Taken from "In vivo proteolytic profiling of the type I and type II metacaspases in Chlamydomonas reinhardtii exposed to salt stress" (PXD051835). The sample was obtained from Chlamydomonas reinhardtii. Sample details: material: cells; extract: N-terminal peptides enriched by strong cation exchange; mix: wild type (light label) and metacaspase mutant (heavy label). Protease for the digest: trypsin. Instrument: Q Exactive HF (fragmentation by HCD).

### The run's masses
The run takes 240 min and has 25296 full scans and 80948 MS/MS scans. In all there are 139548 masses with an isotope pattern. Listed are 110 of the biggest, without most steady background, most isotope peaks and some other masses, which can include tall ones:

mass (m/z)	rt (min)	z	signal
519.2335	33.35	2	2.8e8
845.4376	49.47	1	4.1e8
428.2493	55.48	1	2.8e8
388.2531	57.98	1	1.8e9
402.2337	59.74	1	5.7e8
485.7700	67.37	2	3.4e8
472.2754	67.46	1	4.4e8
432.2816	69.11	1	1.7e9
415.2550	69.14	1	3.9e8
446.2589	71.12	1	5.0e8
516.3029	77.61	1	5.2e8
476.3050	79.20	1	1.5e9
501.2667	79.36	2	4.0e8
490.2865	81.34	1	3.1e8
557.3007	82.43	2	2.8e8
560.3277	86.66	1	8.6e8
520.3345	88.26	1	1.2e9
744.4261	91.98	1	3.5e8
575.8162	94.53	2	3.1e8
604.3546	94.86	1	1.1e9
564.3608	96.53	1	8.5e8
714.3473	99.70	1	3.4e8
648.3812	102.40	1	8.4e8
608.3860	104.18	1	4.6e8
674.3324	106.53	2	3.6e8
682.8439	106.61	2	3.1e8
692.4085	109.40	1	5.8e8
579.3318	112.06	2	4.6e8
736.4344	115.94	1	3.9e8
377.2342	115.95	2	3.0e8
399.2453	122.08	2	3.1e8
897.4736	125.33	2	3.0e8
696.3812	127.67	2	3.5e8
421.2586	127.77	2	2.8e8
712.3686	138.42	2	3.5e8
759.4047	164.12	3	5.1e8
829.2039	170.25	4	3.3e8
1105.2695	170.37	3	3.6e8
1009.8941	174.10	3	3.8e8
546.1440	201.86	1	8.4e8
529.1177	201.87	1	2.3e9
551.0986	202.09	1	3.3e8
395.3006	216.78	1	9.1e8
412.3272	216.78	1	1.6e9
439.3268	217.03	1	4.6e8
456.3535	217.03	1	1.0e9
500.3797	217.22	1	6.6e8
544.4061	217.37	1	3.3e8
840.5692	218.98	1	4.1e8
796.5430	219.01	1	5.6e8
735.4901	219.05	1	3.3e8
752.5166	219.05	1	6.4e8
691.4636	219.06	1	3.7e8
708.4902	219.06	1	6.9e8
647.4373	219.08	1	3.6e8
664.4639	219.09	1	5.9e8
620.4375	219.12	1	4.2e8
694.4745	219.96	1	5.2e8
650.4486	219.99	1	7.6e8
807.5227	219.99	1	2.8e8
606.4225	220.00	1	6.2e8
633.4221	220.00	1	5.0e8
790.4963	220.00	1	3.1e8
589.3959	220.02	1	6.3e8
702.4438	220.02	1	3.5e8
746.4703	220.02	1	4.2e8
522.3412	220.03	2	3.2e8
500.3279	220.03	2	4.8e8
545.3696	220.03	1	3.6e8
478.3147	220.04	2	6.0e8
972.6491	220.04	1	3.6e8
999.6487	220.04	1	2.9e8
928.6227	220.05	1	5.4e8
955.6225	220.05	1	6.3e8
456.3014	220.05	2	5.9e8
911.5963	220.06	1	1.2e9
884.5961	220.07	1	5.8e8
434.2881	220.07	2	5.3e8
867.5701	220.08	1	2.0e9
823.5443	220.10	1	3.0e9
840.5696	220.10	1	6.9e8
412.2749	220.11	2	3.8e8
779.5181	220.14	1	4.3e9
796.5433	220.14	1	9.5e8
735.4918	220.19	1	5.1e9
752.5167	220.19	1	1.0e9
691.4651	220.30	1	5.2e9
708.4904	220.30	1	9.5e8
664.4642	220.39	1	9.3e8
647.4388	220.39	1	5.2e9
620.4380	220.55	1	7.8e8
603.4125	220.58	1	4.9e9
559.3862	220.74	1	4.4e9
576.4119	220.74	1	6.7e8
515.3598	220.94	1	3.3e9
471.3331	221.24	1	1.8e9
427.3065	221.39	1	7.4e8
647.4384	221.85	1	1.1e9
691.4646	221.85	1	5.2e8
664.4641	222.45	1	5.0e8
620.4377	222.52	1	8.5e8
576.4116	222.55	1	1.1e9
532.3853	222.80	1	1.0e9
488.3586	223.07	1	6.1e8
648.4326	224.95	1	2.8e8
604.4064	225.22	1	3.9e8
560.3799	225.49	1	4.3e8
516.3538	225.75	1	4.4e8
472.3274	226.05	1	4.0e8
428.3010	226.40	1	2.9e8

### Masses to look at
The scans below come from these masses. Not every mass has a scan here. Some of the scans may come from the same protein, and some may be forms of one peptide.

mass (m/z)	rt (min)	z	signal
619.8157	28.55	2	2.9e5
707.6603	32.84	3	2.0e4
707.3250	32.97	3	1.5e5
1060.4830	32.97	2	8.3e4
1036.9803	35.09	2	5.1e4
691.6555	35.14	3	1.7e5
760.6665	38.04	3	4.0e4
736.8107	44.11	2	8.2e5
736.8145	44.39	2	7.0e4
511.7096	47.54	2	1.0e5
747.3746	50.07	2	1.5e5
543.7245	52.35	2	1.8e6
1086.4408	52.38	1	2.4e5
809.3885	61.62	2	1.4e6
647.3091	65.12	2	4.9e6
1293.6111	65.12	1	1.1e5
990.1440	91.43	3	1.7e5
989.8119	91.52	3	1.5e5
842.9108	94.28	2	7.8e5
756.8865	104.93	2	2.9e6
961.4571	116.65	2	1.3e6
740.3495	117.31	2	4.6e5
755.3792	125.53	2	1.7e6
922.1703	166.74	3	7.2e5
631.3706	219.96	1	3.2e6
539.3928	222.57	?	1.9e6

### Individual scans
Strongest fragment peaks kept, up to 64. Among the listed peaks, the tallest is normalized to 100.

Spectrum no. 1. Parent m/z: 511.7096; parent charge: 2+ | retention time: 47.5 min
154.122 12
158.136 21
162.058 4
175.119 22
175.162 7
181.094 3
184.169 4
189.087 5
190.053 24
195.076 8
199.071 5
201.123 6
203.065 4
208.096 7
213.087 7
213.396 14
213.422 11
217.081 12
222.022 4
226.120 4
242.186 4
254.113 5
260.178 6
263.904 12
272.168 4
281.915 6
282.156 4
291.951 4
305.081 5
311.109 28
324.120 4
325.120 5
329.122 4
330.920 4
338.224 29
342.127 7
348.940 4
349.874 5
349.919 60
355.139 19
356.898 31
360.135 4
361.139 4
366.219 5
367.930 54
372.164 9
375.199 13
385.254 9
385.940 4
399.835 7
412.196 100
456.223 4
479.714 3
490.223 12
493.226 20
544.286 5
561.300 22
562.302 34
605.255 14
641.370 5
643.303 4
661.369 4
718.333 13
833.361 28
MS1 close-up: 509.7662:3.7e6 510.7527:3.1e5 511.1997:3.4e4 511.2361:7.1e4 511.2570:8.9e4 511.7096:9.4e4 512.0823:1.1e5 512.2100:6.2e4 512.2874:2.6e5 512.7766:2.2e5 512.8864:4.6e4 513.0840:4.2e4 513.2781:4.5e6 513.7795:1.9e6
Peak assignments: {"y7": 833.361, "b1": 190.053, "y1": 175.119, "y5": 605.255, "y3": 375.199, "y6": 718.333, "y4": 490.223, "b2": 305.081, "a1": 162.058}
Possible peptides:
1. [+42.0106]-M[+15.9949]DLDDAER - 99%

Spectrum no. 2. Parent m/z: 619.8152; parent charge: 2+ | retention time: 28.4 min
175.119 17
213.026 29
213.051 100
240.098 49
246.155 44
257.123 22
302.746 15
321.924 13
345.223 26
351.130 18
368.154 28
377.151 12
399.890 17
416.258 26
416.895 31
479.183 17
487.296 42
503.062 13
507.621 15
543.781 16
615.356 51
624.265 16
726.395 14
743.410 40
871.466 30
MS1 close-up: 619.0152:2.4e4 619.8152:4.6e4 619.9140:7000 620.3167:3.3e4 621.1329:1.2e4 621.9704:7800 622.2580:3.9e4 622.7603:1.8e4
Peak assignments: {"y6": 615.356, "b2": 240.098, "y2": 246.155, "y5": 487.296, "y7": 743.410, "y8": 871.466, "b3": 368.154, "y3": 345.223, "y4": 416.258, "internal QQ": 257.123, "b3-NH3": 351.130, "y1": 175.119, "b4-NH3": 479.183, "b5": 624.265, "y7-NH3": 726.395}
Possible peptides:
1. [-17.0265]-QQQQQQAAVAR - 99%

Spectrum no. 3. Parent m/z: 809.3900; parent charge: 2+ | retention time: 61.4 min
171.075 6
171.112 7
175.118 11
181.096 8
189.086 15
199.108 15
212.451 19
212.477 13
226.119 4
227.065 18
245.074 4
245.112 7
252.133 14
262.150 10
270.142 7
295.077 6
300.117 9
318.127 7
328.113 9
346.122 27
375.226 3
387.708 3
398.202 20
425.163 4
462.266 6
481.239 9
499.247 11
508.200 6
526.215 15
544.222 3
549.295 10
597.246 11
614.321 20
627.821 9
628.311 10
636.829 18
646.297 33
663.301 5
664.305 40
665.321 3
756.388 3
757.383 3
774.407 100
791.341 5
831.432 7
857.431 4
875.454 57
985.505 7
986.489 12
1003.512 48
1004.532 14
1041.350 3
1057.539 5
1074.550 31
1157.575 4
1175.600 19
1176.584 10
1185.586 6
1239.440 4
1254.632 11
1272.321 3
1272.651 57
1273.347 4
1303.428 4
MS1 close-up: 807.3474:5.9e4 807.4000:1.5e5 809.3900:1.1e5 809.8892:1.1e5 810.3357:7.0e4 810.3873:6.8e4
Peak assignments: {"y7": 774.407, "y8": 875.454, "y12": 1272.651, "y9": 1003.512, "y10": 1074.550, "b3": 346.122, "internal PTAQ": 398.202, "y11": 1175.600, "y12^2": 636.829, "b2-H2O": 227.065, "internal TP": 199.108, "b5-H2O": 526.215, "internal PTA-H2O": 252.133, "y9-NH3": 986.489, "b6-H2O": 597.246, "y12-H2O": 1254.632, "internal PTAQT": 499.247, "y1": 175.118, "y12-NH3^2": 628.311, "y5": 549.295, "y2": 262.150, "b3-H2O": 328.113, "y12-H2O^2": 627.821, "internal TP-H2O": 181.096, "a3": 318.127, "internal TP-CO": 171.112, "y9-H2O": 985.505, "internal PTA": 270.142, "y4": 462.266, "y11-H2O": 1157.575, "b2": 245.074, "b4-H2O": 425.163, "internal PQ": 226.119, "y7-NH3": 757.383, "y7^2": 387.708, "b5": 544.222}
Possible peptides:
1. [+42.0106]-SDTPTAQTPQSSISR - 99%

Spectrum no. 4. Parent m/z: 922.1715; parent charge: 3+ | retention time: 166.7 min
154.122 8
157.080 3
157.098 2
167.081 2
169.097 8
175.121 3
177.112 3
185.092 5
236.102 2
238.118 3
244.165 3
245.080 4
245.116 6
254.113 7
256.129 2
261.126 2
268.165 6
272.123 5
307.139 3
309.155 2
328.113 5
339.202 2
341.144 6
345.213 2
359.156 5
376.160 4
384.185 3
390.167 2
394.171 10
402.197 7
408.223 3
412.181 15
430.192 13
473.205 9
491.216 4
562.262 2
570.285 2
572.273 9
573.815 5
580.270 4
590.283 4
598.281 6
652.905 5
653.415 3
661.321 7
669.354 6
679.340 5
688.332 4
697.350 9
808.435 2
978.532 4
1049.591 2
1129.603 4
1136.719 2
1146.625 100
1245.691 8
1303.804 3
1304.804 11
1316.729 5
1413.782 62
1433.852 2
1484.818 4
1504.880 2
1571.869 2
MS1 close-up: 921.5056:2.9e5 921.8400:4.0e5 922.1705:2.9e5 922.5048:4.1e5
Peak assignments: none
Possible peptides: unassigned

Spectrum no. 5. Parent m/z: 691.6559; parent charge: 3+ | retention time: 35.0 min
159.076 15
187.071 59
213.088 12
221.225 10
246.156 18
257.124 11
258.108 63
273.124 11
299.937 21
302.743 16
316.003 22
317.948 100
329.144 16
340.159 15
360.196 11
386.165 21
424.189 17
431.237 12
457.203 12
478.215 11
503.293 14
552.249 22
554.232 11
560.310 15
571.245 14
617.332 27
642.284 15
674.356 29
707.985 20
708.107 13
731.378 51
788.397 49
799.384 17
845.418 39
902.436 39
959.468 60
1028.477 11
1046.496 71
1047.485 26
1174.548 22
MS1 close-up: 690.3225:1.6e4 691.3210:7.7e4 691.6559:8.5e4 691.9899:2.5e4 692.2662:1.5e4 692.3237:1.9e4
Peak assignments: {"y14": 1046.496, "b3": 258.108, "y13": 959.468, "b2": 187.071, "y9": 731.378, "y10": 788.397, "y12": 902.436, "y11": 845.418, "y8": 674.356, "y7": 617.332, "y16": 1174.548, "b5": 386.165, "y2": 246.156, "y23-H2O^2": 799.384, "b4": 329.144, "y6": 560.310, "a2": 159.076, "b9": 642.284, "y5": 503.293, "b8": 571.245, "b6": 457.203, "internal AGAG": 257.124, "y14-H2O": 1028.477}
Possible peptides:
1. DAAAGAGGAGAGAGASGGGGGGGGSAVAR isolated at M+1 - 99%

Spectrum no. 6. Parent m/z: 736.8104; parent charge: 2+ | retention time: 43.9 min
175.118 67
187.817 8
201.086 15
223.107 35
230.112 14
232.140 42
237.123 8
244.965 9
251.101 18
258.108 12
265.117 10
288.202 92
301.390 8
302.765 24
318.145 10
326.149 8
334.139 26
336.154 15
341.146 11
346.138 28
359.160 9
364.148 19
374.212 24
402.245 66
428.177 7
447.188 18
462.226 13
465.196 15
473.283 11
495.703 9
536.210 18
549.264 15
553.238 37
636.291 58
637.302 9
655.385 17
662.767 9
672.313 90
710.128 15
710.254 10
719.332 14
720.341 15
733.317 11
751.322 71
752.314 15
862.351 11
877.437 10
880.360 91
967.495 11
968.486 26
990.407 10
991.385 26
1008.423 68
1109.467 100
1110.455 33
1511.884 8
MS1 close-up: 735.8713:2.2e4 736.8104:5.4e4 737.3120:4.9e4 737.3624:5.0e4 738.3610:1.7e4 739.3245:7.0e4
Peak assignments: {"y10": 1109.467, "y8": 880.360, "y7": 751.322, "y9": 1008.423, "y1": 175.118, "y6": 636.291, "y2": 232.140, "internal SY-CO": 223.107, "b3-H2O": 346.138, "y9-NH3": 991.385, "b3": 364.148, "b4-H2O": 447.188, "internal SY": 251.101, "b4": 465.196, "a3": 336.154, "y5": 549.264, "b2": 201.086, "internal TQ": 230.112, "y4": 462.226, "internal QE": 258.108, "y8-H2O": 862.351, "y7-H2O": 733.317, "y9-H2O": 990.407, "internal YT": 265.117, "y9-H2O^2": 495.703, "internal YT-CO": 237.123}
Possible peptides:
1. [+42.0106]-ASYTQEDSSTEGR - 99%

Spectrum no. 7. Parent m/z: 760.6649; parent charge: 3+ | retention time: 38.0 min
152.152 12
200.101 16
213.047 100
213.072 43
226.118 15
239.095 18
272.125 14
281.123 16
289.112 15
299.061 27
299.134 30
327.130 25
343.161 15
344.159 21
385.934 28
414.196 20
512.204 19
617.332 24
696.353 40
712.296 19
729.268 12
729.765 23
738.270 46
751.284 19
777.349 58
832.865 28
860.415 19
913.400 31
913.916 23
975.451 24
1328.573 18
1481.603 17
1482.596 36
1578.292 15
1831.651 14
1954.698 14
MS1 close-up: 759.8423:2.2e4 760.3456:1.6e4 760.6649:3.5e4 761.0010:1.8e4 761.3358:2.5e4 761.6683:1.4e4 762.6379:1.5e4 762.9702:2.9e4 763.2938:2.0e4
Peak assignments: {"y16^2": 777.349, "y19^2": 913.400, "a4": 299.134, "y17-NH3^2": 832.865, "b4": 327.130, "y7": 617.332, "y11": 975.451, "b6": 512.204, "y10": 860.415, "y14": 1328.573, "internal AAG": 200.101}
Possible peptides:
1. [-17.0265]-QGSAQGSQPQSHEDGADATAAAGR - 90%

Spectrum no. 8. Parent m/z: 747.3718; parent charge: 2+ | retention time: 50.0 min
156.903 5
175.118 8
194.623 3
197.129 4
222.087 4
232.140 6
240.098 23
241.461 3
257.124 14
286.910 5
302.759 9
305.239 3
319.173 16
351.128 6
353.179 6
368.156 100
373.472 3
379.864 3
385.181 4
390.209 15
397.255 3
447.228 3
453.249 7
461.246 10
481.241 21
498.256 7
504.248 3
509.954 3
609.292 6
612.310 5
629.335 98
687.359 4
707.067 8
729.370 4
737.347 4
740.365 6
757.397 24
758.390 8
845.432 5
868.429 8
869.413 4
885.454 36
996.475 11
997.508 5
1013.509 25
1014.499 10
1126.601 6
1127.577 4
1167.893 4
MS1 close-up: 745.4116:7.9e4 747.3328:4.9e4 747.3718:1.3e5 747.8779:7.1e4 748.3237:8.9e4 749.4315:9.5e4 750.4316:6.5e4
Peak assignments: {"b3": 368.156, "y7": 629.335, "y9": 885.454, "y10": 1013.509, "y8": 757.397, "b2": 240.098, "b4": 481.241, "y3": 319.173, "y4": 390.209, "internal QQ": 257.124, "y10-NH3": 996.475, "y5": 461.246, "y9-NH3": 868.429, "y1": 175.118, "y10-H2O^2": 498.256, "y11": 1126.601, "b3-NH3": 351.128, "y2": 232.140, "b5": 609.292, "y8-NH3": 740.365, "y7-NH3": 612.310, "internal QQQ": 385.181, "b2-H2O": 222.087, "b6": 737.347}
Possible peptides:
1. [-17.0265]-QQQLQQQPAAASGR - 99%

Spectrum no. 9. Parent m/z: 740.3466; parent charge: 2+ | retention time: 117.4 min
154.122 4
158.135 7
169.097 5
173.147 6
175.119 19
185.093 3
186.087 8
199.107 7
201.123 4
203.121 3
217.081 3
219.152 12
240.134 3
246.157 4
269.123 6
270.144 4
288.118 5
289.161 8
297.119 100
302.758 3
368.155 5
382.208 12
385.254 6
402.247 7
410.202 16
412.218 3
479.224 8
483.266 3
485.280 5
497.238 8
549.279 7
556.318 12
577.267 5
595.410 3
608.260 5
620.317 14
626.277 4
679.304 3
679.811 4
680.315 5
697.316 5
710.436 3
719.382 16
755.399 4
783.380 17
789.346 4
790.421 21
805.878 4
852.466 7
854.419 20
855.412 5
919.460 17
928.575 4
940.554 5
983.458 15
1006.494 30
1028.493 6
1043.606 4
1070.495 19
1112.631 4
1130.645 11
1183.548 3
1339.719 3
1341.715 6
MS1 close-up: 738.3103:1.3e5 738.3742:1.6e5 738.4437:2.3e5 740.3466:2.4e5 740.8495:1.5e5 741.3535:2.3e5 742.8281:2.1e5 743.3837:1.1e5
Peak assignments: {"b3": 297.119, "y9-CH4SO": 1006.494, "y7-CH4SO": 790.421, "y7": 854.419, "y1": 175.119, "y9": 1070.495, "y8-CH4SO": 919.460, "y6": 783.380, "y6-CH4SO": 719.382, "b4": 410.202, "y8": 983.458, "y5": 620.317, "y5-CH4SO": 556.318, "a4": 382.208, "y2": 289.161, "b5-H2O": 479.224, "internal GQ": 186.087, "b5": 497.238, "y4": 549.279, "y3": 402.247, "a3": 269.123, "b7": 697.316, "b6-H2O": 608.260, "y4-CH4SO": 485.280, "internal SEA": 288.118, "b6": 626.277, "internal LS": 201.123, "b7-H2O": 679.304, "internal SE": 217.081}
Possible peptides:
1. [-17.0265]-QGQLSEAYAM[+15.9949]LNR - 99%

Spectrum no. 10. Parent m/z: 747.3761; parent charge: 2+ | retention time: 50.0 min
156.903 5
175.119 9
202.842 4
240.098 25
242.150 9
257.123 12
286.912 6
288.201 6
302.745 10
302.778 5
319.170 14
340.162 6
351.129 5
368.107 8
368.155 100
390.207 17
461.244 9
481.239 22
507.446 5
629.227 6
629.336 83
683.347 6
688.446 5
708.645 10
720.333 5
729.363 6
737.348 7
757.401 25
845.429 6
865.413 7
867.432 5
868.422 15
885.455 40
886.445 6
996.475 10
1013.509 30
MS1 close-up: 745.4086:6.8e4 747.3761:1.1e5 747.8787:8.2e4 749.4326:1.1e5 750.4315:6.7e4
The same precursor as scan 8 and at about the same time. The peaks in common include that scan's y1, y3, y4, y5, y7, y8, y9 and y10.
Peak assignments: {"b3": 368.155, "y7": 629.336, "y9": 885.455, "y10": 1013.509, "b2": 240.098, "y8": 757.401, "b4": 481.239, "y4": 390.207, "y9-NH3": 868.422, "y3": 319.170, "internal QQ": 257.123, "y10-NH3": 996.475, "y1": 175.119, "y5": 461.244, "internal QL": 242.150, "b7": 865.413, "b6": 737.348, "a3": 340.162, "y13-NH3^2": 683.347, "b6-NH3": 720.333, "b3-NH3": 351.129, "y9-H2O": 867.432}
Possible peptides:
1. [-17.0265]-QQQLQQQPAAASGR - 99%

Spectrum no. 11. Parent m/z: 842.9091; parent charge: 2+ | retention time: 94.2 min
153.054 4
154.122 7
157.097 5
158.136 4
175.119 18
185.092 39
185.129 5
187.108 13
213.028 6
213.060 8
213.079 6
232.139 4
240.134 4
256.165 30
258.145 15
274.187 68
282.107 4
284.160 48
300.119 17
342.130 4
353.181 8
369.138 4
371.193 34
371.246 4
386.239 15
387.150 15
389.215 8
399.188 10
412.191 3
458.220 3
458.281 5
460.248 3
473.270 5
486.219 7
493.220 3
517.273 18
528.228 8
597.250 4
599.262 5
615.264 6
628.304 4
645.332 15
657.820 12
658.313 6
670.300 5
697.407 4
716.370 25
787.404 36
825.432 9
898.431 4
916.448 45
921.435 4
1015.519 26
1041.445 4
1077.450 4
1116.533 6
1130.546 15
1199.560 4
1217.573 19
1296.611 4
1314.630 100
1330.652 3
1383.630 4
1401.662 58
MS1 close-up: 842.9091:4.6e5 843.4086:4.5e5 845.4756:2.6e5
Peak assignments: {"y13": 1314.630, "y2": 274.187, "y14": 1401.662, "b3": 284.160, "y9": 916.448, "b2": 185.092, "y8": 787.404, "b4": 371.193, "a3": 256.165, "y10": 1015.519, "y7": 716.370, "y12": 1217.573, "y1": 175.119, "y5": 517.273, "internal PSD": 300.119, "internal SPSD": 387.150, "y11": 1130.546, "internal AVS": 258.145, "y6": 645.332, "internal VS": 187.108, "y13^2": 657.820, "internal PSDV": 399.188, "internal PSDVE": 528.228, "y3": 389.215, "b4-H2O": 353.181, "a2": 157.097, "b7": 670.300, "b14": 1296.611, "internal AVS-H2O": 240.134, "y12-H2O": 1199.560, "y6-NH3": 628.304, "internal PSD-H2O": 282.107, "y4": 460.248}
Possible peptides:
1. [+42.0106]-AAVSPSDVEAAQGADVR - 99%

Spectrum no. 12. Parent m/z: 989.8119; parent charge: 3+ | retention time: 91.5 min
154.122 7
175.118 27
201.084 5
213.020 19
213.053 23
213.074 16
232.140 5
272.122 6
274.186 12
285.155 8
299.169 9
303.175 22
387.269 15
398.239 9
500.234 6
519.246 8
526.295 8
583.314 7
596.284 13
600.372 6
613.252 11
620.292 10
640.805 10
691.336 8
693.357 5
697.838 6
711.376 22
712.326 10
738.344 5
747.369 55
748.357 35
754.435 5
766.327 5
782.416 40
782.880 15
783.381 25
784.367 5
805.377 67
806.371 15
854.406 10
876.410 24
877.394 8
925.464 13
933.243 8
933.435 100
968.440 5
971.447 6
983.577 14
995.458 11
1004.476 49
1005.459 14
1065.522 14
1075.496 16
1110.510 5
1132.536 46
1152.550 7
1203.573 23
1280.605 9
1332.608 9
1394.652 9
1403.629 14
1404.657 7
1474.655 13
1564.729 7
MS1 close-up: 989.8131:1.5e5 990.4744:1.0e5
Peak assignments: {"y11": 933.435, "y9": 805.377, "y12": 1004.476, "y14": 1132.536, "b10": 782.416, "y8": 748.357, "y1": 175.118, "y10": 876.410, "y15": 1203.573, "y3": 303.175, "b9": 711.376, "y13": 1075.496, "y17": 1403.629, "b13": 1065.522, "y18": 1474.655, "y6": 620.292, "b17": 1394.652, "y16": 1332.608, "b5": 398.239, "b4": 299.169, "b16": 1280.605, "y7": 691.336, "internal VQG": 285.155, "y5": 519.246, "b6": 526.295, "b7": 583.314, "b14": 1152.550, "internal AAE": 272.122, "internal AE": 201.084, "y2": 232.140, "b9-H2O": 693.357}
Possible peptides:
1. LGGAVQGGAAPDASGANVAAEAGAAGAGGATTDAGR - 99%

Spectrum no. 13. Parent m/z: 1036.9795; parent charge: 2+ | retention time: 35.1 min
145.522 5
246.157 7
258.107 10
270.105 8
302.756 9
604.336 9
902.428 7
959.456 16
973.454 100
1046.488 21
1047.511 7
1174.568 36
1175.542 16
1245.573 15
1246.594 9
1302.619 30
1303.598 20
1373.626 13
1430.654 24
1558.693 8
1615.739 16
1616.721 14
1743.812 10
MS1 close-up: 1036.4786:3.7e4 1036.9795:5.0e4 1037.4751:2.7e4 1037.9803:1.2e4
Peak assignments: {"y16": 1174.568, "y18": 1302.619, "y20": 1430.654, "y14": 1046.488, "y23": 1615.739, "y13": 959.456, "y17": 1245.573, "y19": 1373.626, "b3": 258.107, "y25": 1743.812, "y22": 1558.693, "y2": 246.157, "y12": 902.428}
Possible peptides:
1. DAAAGAGGAGAGAGASGGGGGGGGSAVAR isolated at M+1 - 90%

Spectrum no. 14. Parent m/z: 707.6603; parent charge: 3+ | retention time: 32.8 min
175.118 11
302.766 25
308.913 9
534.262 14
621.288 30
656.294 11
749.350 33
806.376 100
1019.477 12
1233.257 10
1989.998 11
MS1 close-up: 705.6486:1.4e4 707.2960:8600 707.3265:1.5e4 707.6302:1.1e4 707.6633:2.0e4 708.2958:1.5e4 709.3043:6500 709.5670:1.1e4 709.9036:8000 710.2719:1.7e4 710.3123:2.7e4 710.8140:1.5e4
Peak assignments: {"y9": 806.376, "y8": 749.350, "y6": 621.288, "y5": 534.262, "y12": 1019.477, "y1": 175.118}
Possible peptides:
1. ETPGTGAGGGTSQGGVGGASSSGQR isolated at M+1 - 90%

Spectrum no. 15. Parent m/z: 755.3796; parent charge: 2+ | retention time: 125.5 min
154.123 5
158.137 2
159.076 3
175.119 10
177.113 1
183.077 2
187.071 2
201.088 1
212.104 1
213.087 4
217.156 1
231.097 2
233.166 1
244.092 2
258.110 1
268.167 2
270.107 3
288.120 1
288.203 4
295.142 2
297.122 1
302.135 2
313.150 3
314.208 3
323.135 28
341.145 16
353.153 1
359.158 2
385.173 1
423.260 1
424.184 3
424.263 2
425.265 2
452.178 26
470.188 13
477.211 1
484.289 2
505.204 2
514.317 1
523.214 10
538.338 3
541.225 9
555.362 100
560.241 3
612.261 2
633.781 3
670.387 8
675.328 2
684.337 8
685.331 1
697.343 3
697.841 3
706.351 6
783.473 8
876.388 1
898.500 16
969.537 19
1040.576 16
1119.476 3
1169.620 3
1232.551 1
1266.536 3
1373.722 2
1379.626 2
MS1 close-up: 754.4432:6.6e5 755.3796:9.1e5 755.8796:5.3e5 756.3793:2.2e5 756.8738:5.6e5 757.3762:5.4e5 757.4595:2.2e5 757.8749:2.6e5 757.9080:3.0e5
Peak assignments: {"y5": 555.362, "b4-H2O": 323.135, "b5-H2O": 452.178, "y9": 969.537, "y10": 1040.576, "b4": 341.145, "y8": 898.500, "b5": 470.188, "b6-H2O": 523.214, "y1": 175.119, "b6": 541.225, "y7": 783.473, "y6": 670.387, "y2": 288.203, "internal DP": 213.087, "a4": 313.150, "internal DPG": 270.107, "y5-NH3": 538.338, "internal GT": 159.076, "y11": 1169.620, "internal PGL": 268.167, "b2": 183.077, "b7": 612.261, "internal TE": 231.097, "internal AD": 187.071, "internal TEA": 302.135, "internal AGTE": 359.158, "internal GTE": 288.120, "internal AAD": 258.110, "a3": 212.104, "internal EA": 201.088}
Possible peptides:
1. [-17.0265]-QAGTEAADLDPGLIR - 99%

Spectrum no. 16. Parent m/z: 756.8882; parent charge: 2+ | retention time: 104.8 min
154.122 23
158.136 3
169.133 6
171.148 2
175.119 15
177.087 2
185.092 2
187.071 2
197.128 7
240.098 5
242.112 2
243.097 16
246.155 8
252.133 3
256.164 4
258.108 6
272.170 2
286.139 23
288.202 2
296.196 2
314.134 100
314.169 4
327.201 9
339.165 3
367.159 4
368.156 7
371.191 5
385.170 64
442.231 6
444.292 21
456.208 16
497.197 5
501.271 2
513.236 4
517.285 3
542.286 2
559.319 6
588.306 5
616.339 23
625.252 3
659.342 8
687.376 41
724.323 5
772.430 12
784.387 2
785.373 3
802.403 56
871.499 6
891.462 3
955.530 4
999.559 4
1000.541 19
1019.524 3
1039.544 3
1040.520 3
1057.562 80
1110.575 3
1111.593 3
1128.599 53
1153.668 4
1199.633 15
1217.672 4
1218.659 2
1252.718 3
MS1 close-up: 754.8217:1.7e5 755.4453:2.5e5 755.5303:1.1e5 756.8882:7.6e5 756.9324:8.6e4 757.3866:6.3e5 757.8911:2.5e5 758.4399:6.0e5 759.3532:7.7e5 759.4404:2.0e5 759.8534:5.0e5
Peak assignments: {"y11": 1128.599, "y1": 175.119, "y8": 772.430, "y2": 246.155, "y7": 659.342, "b3-NH3": 368.156, "y9": 871.499, "y6": 588.306, "b4-NH3": 497.197, "b6-NH3": 724.323, "b2-NH3": 240.098, "y10": 999.559, "b5-NH3": 625.252}
Possible peptides:
1. QQQEQVLAAAEAAR - 99%

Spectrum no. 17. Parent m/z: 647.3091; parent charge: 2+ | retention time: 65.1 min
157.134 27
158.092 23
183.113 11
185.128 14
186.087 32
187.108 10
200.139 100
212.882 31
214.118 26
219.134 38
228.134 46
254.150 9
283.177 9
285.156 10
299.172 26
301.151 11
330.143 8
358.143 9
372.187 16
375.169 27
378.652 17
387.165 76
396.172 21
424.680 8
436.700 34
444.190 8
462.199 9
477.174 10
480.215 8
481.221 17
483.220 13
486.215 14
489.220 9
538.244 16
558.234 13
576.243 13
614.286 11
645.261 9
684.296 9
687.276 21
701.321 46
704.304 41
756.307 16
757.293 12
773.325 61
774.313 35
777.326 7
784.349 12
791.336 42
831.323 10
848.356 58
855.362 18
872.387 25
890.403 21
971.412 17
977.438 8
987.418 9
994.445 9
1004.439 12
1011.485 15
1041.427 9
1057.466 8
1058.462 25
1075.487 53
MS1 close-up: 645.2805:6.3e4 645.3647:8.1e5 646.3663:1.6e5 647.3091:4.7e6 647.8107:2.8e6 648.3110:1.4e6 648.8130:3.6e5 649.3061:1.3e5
Peak assignments: {"a2": 200.139, "b7-H2O": 773.325, "b10": 1075.487, "b2": 228.134, "b7": 791.336, "b6": 704.304, "y2": 219.134, "b7-NH3": 774.313, "internal NA": 186.087, "b3": 375.169, "internal AI-CO": 157.134, "internal VN": 214.118, "internal NAI": 299.172, "b8-H2O": 872.387, "b10-NH3": 1058.462, "internal NA-CO": 158.092, "b8": 890.403, "b6-NH3": 687.276, "internal SVNA": 372.187, "b10-CH4SO": 1011.485, "internal AI": 185.128, "b5-H2O": 558.234, "b5": 576.243, "b9": 1004.439, "internal SVN": 301.151, "internal M[+15.9949]SNQ": 477.174, "internal SV": 187.108, "internal VNA": 285.156, "b9-NH3": 987.418, "b4": 462.199, "b3-NH3": 358.143, "b4-H2O": 444.190, "b10-H2O": 1057.466, "internal SNQ": 330.143}
Possible peptides:
1. NLM[+15.9949]SNQSVNAIS - 99%

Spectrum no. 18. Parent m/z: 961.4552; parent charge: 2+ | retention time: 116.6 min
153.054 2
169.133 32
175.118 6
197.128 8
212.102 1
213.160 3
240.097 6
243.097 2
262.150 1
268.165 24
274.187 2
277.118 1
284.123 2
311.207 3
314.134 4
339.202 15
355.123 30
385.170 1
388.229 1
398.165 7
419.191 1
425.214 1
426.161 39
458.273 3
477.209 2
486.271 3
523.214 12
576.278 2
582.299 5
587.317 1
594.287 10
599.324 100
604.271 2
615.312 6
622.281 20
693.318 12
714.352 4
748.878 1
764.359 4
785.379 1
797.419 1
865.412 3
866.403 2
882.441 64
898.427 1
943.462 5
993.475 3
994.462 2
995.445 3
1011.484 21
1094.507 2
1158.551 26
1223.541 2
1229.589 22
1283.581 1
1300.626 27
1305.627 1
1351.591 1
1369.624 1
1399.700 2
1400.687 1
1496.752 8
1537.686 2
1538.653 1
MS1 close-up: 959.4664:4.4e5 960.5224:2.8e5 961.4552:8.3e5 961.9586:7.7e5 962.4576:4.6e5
Peak assignments: {"y5": 599.324, "y8": 882.441, "b4": 426.161, "internal PV-CO": 169.133, "b3": 355.123, "y12": 1300.626, "y10": 1158.551, "internal APV": 268.165, "y11": 1229.589, "y9": 1011.484, "b6": 622.281, "internal APVA": 339.202, "b7": 693.318, "b5": 523.214, "a6": 594.287, "y14": 1496.752, "internal PV": 197.128, "a4": 398.165, "internal PVAAFE": 615.312, "b2": 240.097, "y1": 175.118, "y5-NH3": 582.299, "y6": 714.352, "b8": 764.359, "y8-NH3": 865.412, "internal PVAAF": 486.271, "y9-H2O": 993.475, "b6-H2O": 604.271, "y2": 274.187, "y13": 1399.700, "internal DAP": 284.123, "y9-NH3": 994.462, "internal FE": 277.118, "internal AAFE": 419.191, "y14^2": 748.878, "y3": 388.229, "internal PNNV": 425.214, "a2": 212.102}
Possible peptides:
1. [-17.0265]-QQDAPVAAFEPADPNNVR - 99%

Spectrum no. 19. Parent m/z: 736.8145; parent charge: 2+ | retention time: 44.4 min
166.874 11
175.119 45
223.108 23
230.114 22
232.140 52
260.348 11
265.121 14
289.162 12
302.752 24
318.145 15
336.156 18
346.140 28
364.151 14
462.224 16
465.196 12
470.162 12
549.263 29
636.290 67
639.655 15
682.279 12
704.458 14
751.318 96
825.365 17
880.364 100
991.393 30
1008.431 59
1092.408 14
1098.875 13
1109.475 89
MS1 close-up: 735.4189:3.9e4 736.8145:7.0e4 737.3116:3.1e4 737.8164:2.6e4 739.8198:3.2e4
Same precursor as scan 6. Shared peaks include scan 6's y2, y4, y5, y6, y7, y8, y9 and y10.
Peak assignments: {"y8": 880.364, "y7": 751.318, "y10": 1109.475, "y6": 636.290, "y9": 1008.431, "y2": 232.140, "y1": 175.119, "y9-NH3": 991.393, "y5": 549.263, "b3-H2O": 346.140, "internal TQ": 230.114, "a3": 336.156, "y4": 462.224, "b3": 364.151, "b4": 465.196}
Possible peptides:
1. [+42.0106]-ASYTQEDSSTEGR - 99%

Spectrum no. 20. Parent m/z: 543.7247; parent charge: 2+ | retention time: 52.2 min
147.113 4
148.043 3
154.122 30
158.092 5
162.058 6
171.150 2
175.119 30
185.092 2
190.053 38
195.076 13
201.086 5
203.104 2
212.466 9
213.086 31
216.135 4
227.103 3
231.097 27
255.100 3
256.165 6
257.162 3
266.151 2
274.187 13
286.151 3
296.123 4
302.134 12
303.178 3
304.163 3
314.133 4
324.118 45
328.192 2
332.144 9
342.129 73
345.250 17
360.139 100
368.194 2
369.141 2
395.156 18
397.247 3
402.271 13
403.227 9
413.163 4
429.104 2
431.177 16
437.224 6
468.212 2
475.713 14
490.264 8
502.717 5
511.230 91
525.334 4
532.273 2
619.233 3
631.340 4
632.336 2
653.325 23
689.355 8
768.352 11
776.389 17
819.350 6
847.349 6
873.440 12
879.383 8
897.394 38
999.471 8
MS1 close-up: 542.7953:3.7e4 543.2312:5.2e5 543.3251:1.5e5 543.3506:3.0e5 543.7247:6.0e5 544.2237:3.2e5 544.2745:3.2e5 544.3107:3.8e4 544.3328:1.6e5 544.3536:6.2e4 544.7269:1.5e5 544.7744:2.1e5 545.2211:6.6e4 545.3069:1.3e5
Peak assignments: {"y7": 897.394, "b1": 190.053, "y1": 175.119, "y5": 653.325, "y2": 274.187, "y6": 768.352, "y3": 403.227, "y4": 490.264, "y7-H2O": 879.383, "a1": 162.058, "y1-NH3": 158.092, "y2-NH3": 257.162, "b2-CH4SO": 255.100}
Possible peptides:
1. [+42.0106]-M[+15.9949]EDYSEVR - 99%

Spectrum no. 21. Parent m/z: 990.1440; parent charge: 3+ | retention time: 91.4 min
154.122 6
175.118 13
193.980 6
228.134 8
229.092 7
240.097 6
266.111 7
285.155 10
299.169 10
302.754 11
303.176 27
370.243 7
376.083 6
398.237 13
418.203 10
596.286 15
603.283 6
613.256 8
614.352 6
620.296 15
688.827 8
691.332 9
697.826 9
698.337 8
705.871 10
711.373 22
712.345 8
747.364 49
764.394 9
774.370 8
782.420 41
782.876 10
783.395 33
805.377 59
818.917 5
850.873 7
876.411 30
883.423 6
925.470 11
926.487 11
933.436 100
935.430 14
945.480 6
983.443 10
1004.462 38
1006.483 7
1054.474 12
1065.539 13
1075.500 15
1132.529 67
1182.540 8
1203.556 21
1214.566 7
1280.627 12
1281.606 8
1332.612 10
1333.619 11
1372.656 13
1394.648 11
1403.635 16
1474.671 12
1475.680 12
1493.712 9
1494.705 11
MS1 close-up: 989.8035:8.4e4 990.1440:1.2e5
Peak assignments: {"y11": 933.436, "y14": 1132.529, "y9": 805.377, "b10": 782.420, "y12": 1004.462, "y10": 876.411, "y3": 303.176, "b9": 711.373, "y15": 1203.556, "y17": 1403.635, "y6": 620.296, "y13": 1075.500, "y1": 175.118, "b5": 398.237, "b13": 1065.539, "y18 iso1": 1475.680, "y18": 1474.671, "b16": 1280.627, "b17": 1394.648, "b18 iso1": 1494.705, "y16 iso1": 1333.619, "b4": 299.169, "internal VQG": 285.155, "y4": 418.203, "y16": 1332.612, "y7": 691.332, "b18": 1493.712, "b10-H2O": 764.394, "b3": 228.134, "a5": 370.243, "y6-NH3": 603.283}
Possible peptides:
1. LGGAVQGGAAPDASGANVAAEAGAAGAGGATTDAGR isolated at M+1 - 99%

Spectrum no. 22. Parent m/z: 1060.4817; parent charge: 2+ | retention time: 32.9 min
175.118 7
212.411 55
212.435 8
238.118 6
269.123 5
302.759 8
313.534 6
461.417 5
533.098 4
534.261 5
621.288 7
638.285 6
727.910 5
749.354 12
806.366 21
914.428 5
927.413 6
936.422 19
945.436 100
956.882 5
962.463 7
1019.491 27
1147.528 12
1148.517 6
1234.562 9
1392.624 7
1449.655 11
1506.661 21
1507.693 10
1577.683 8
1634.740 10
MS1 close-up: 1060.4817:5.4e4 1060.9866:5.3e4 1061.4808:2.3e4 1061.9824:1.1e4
Peak assignments: {"y23^2": 945.436, "y12": 1019.491, "y9": 806.366, "y18": 1506.661, "y23-H2O^2": 936.422, "y8": 749.354, "y13": 1147.528, "y17": 1449.655, "y20": 1634.740, "y14": 1234.562, "y16": 1392.624, "y11": 962.463, "y6": 621.288, "y1": 175.118, "y5": 534.261}
Possible peptides:
1. ETPGTGAGGGTSQGGVGGASSSGQR - 99%

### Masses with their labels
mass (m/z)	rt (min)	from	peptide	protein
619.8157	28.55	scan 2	[-17.0265]-QQQQQQAAVAR	Uncharacterized protein (A0A2K3E368)
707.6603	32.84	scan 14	ETPGTGAGGGTSQGGVGGASSSGQR isolated at M+1	RRM domain-containing protein (A0A2K3E3P0)
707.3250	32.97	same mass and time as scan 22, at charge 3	ETPGTGAGGGTSQGGVGGASSSGQR	RRM domain-containing protein (A0A2K3E3P0)
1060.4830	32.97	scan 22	ETPGTGAGGGTSQGGVGGASSSGQR	RRM domain-containing protein (A0A2K3E3P0)
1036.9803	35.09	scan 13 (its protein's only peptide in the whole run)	DAAAGAGGAGAGAGASGGGGGGGGSAVAR isolated at M+1	Arp2/3 complex 41 kDa subunit (A0A2K3CSQ7) (rests on one peptide)
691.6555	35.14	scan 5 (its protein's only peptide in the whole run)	DAAAGAGGAGAGAGASGGGGGGGGSAVAR isolated at M+1	Arp2/3 complex 41 kDa subunit (A0A2K3CSQ7) (rests on one peptide)
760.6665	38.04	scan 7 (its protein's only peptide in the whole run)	[-17.0265]-QGSAQGSQPQSHEDGADATAAAGR	RWD domain-containing protein (A0A2K3D0E6) (rests on one peptide)
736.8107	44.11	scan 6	[+42.0106]-ASYTQEDSSTEGR	RRM domain-containing protein (A0A2K3E3P0)
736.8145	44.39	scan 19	[+42.0106]-ASYTQEDSSTEGR	RRM domain-containing protein (A0A2K3E3P0)
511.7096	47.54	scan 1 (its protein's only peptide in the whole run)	[+42.0106]-M[+15.9949]DLDDAER	DUF726 domain-containing protein (A0A2K3CUQ1) (rests on one peptide)
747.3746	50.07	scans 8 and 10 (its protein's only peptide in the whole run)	[-17.0265]-QQQLQQQPAAASGR	Chromatin assembly factor 1 subunit A dimerization domain-containing protein (A0A2K3D677) (rests on one peptide)
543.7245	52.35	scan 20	[+42.0106]-M[+15.9949]EDYSEVR	DNA replication licensing factor MCM3 (A0A2K3DQK9)
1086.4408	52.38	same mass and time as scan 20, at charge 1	[+42.0106]-M[+15.9949]EDYSEVR	DNA replication licensing factor MCM3 (A0A2K3DQK9)
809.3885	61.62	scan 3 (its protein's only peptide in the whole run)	[+42.0106]-SDTPTAQTPQSSISR	Ubiquitin-like modifier-activating enzyme 5 (A0A2K3D0H6) (rests on one peptide)
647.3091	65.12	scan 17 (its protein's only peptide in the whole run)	NLM[+15.9949]SNQSVNAIS	chlN (rests on one peptide)
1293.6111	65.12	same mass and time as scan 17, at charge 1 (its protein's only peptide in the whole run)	NLM[+15.9949]SNQSVNAIS	chlN (rests on one peptide)
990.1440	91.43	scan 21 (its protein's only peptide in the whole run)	LGGAVQGGAAPDASGANVAAEAGAAGAGGATTDAGR isolated at M+1	Uncharacterized protein (A0A2K3DKW0) (rests on one peptide)
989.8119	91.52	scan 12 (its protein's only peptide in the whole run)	LGGAVQGGAAPDASGANVAAEAGAAGAGGATTDAGR	Uncharacterized protein (A0A2K3DKW0) (rests on one peptide)
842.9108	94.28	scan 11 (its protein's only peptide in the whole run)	[+42.0106]-AAVSPSDVEAAQGADVR	Uncharacterized protein (A0A2K3E5W8) (rests on one peptide)
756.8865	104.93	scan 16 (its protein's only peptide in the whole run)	QQQEQVLAAAEAAR	Uncharacterized protein (A0A2K3DEX8) (rests on one peptide)
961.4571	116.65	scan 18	[-17.0265]-QQDAPVAAFEPADPNNVR	dnaaf10
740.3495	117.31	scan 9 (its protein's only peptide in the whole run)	[-17.0265]-QGQLSEAYAM[+15.9949]LNR	Pentacotripeptide-repeat region of PRORP domain-containing protein (A0A2K3E6H0) (rests on one peptide)
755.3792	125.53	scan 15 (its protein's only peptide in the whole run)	[-17.0265]-QAGTEAADLDPGLIR	Large ribosomal subunit protein bL9c (A0A2K3DRF9) (rests on one peptide)
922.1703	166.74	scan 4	not assigned	-
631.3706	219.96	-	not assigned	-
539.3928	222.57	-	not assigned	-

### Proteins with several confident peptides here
- Scans 6, 14, 19 and 22: 2 peptides of RRM domain-containing protein (CHLRE_02g146200v5, A0A2K3E3P0). These scans cover residues 2-14 and 134-158 of its 352 residues.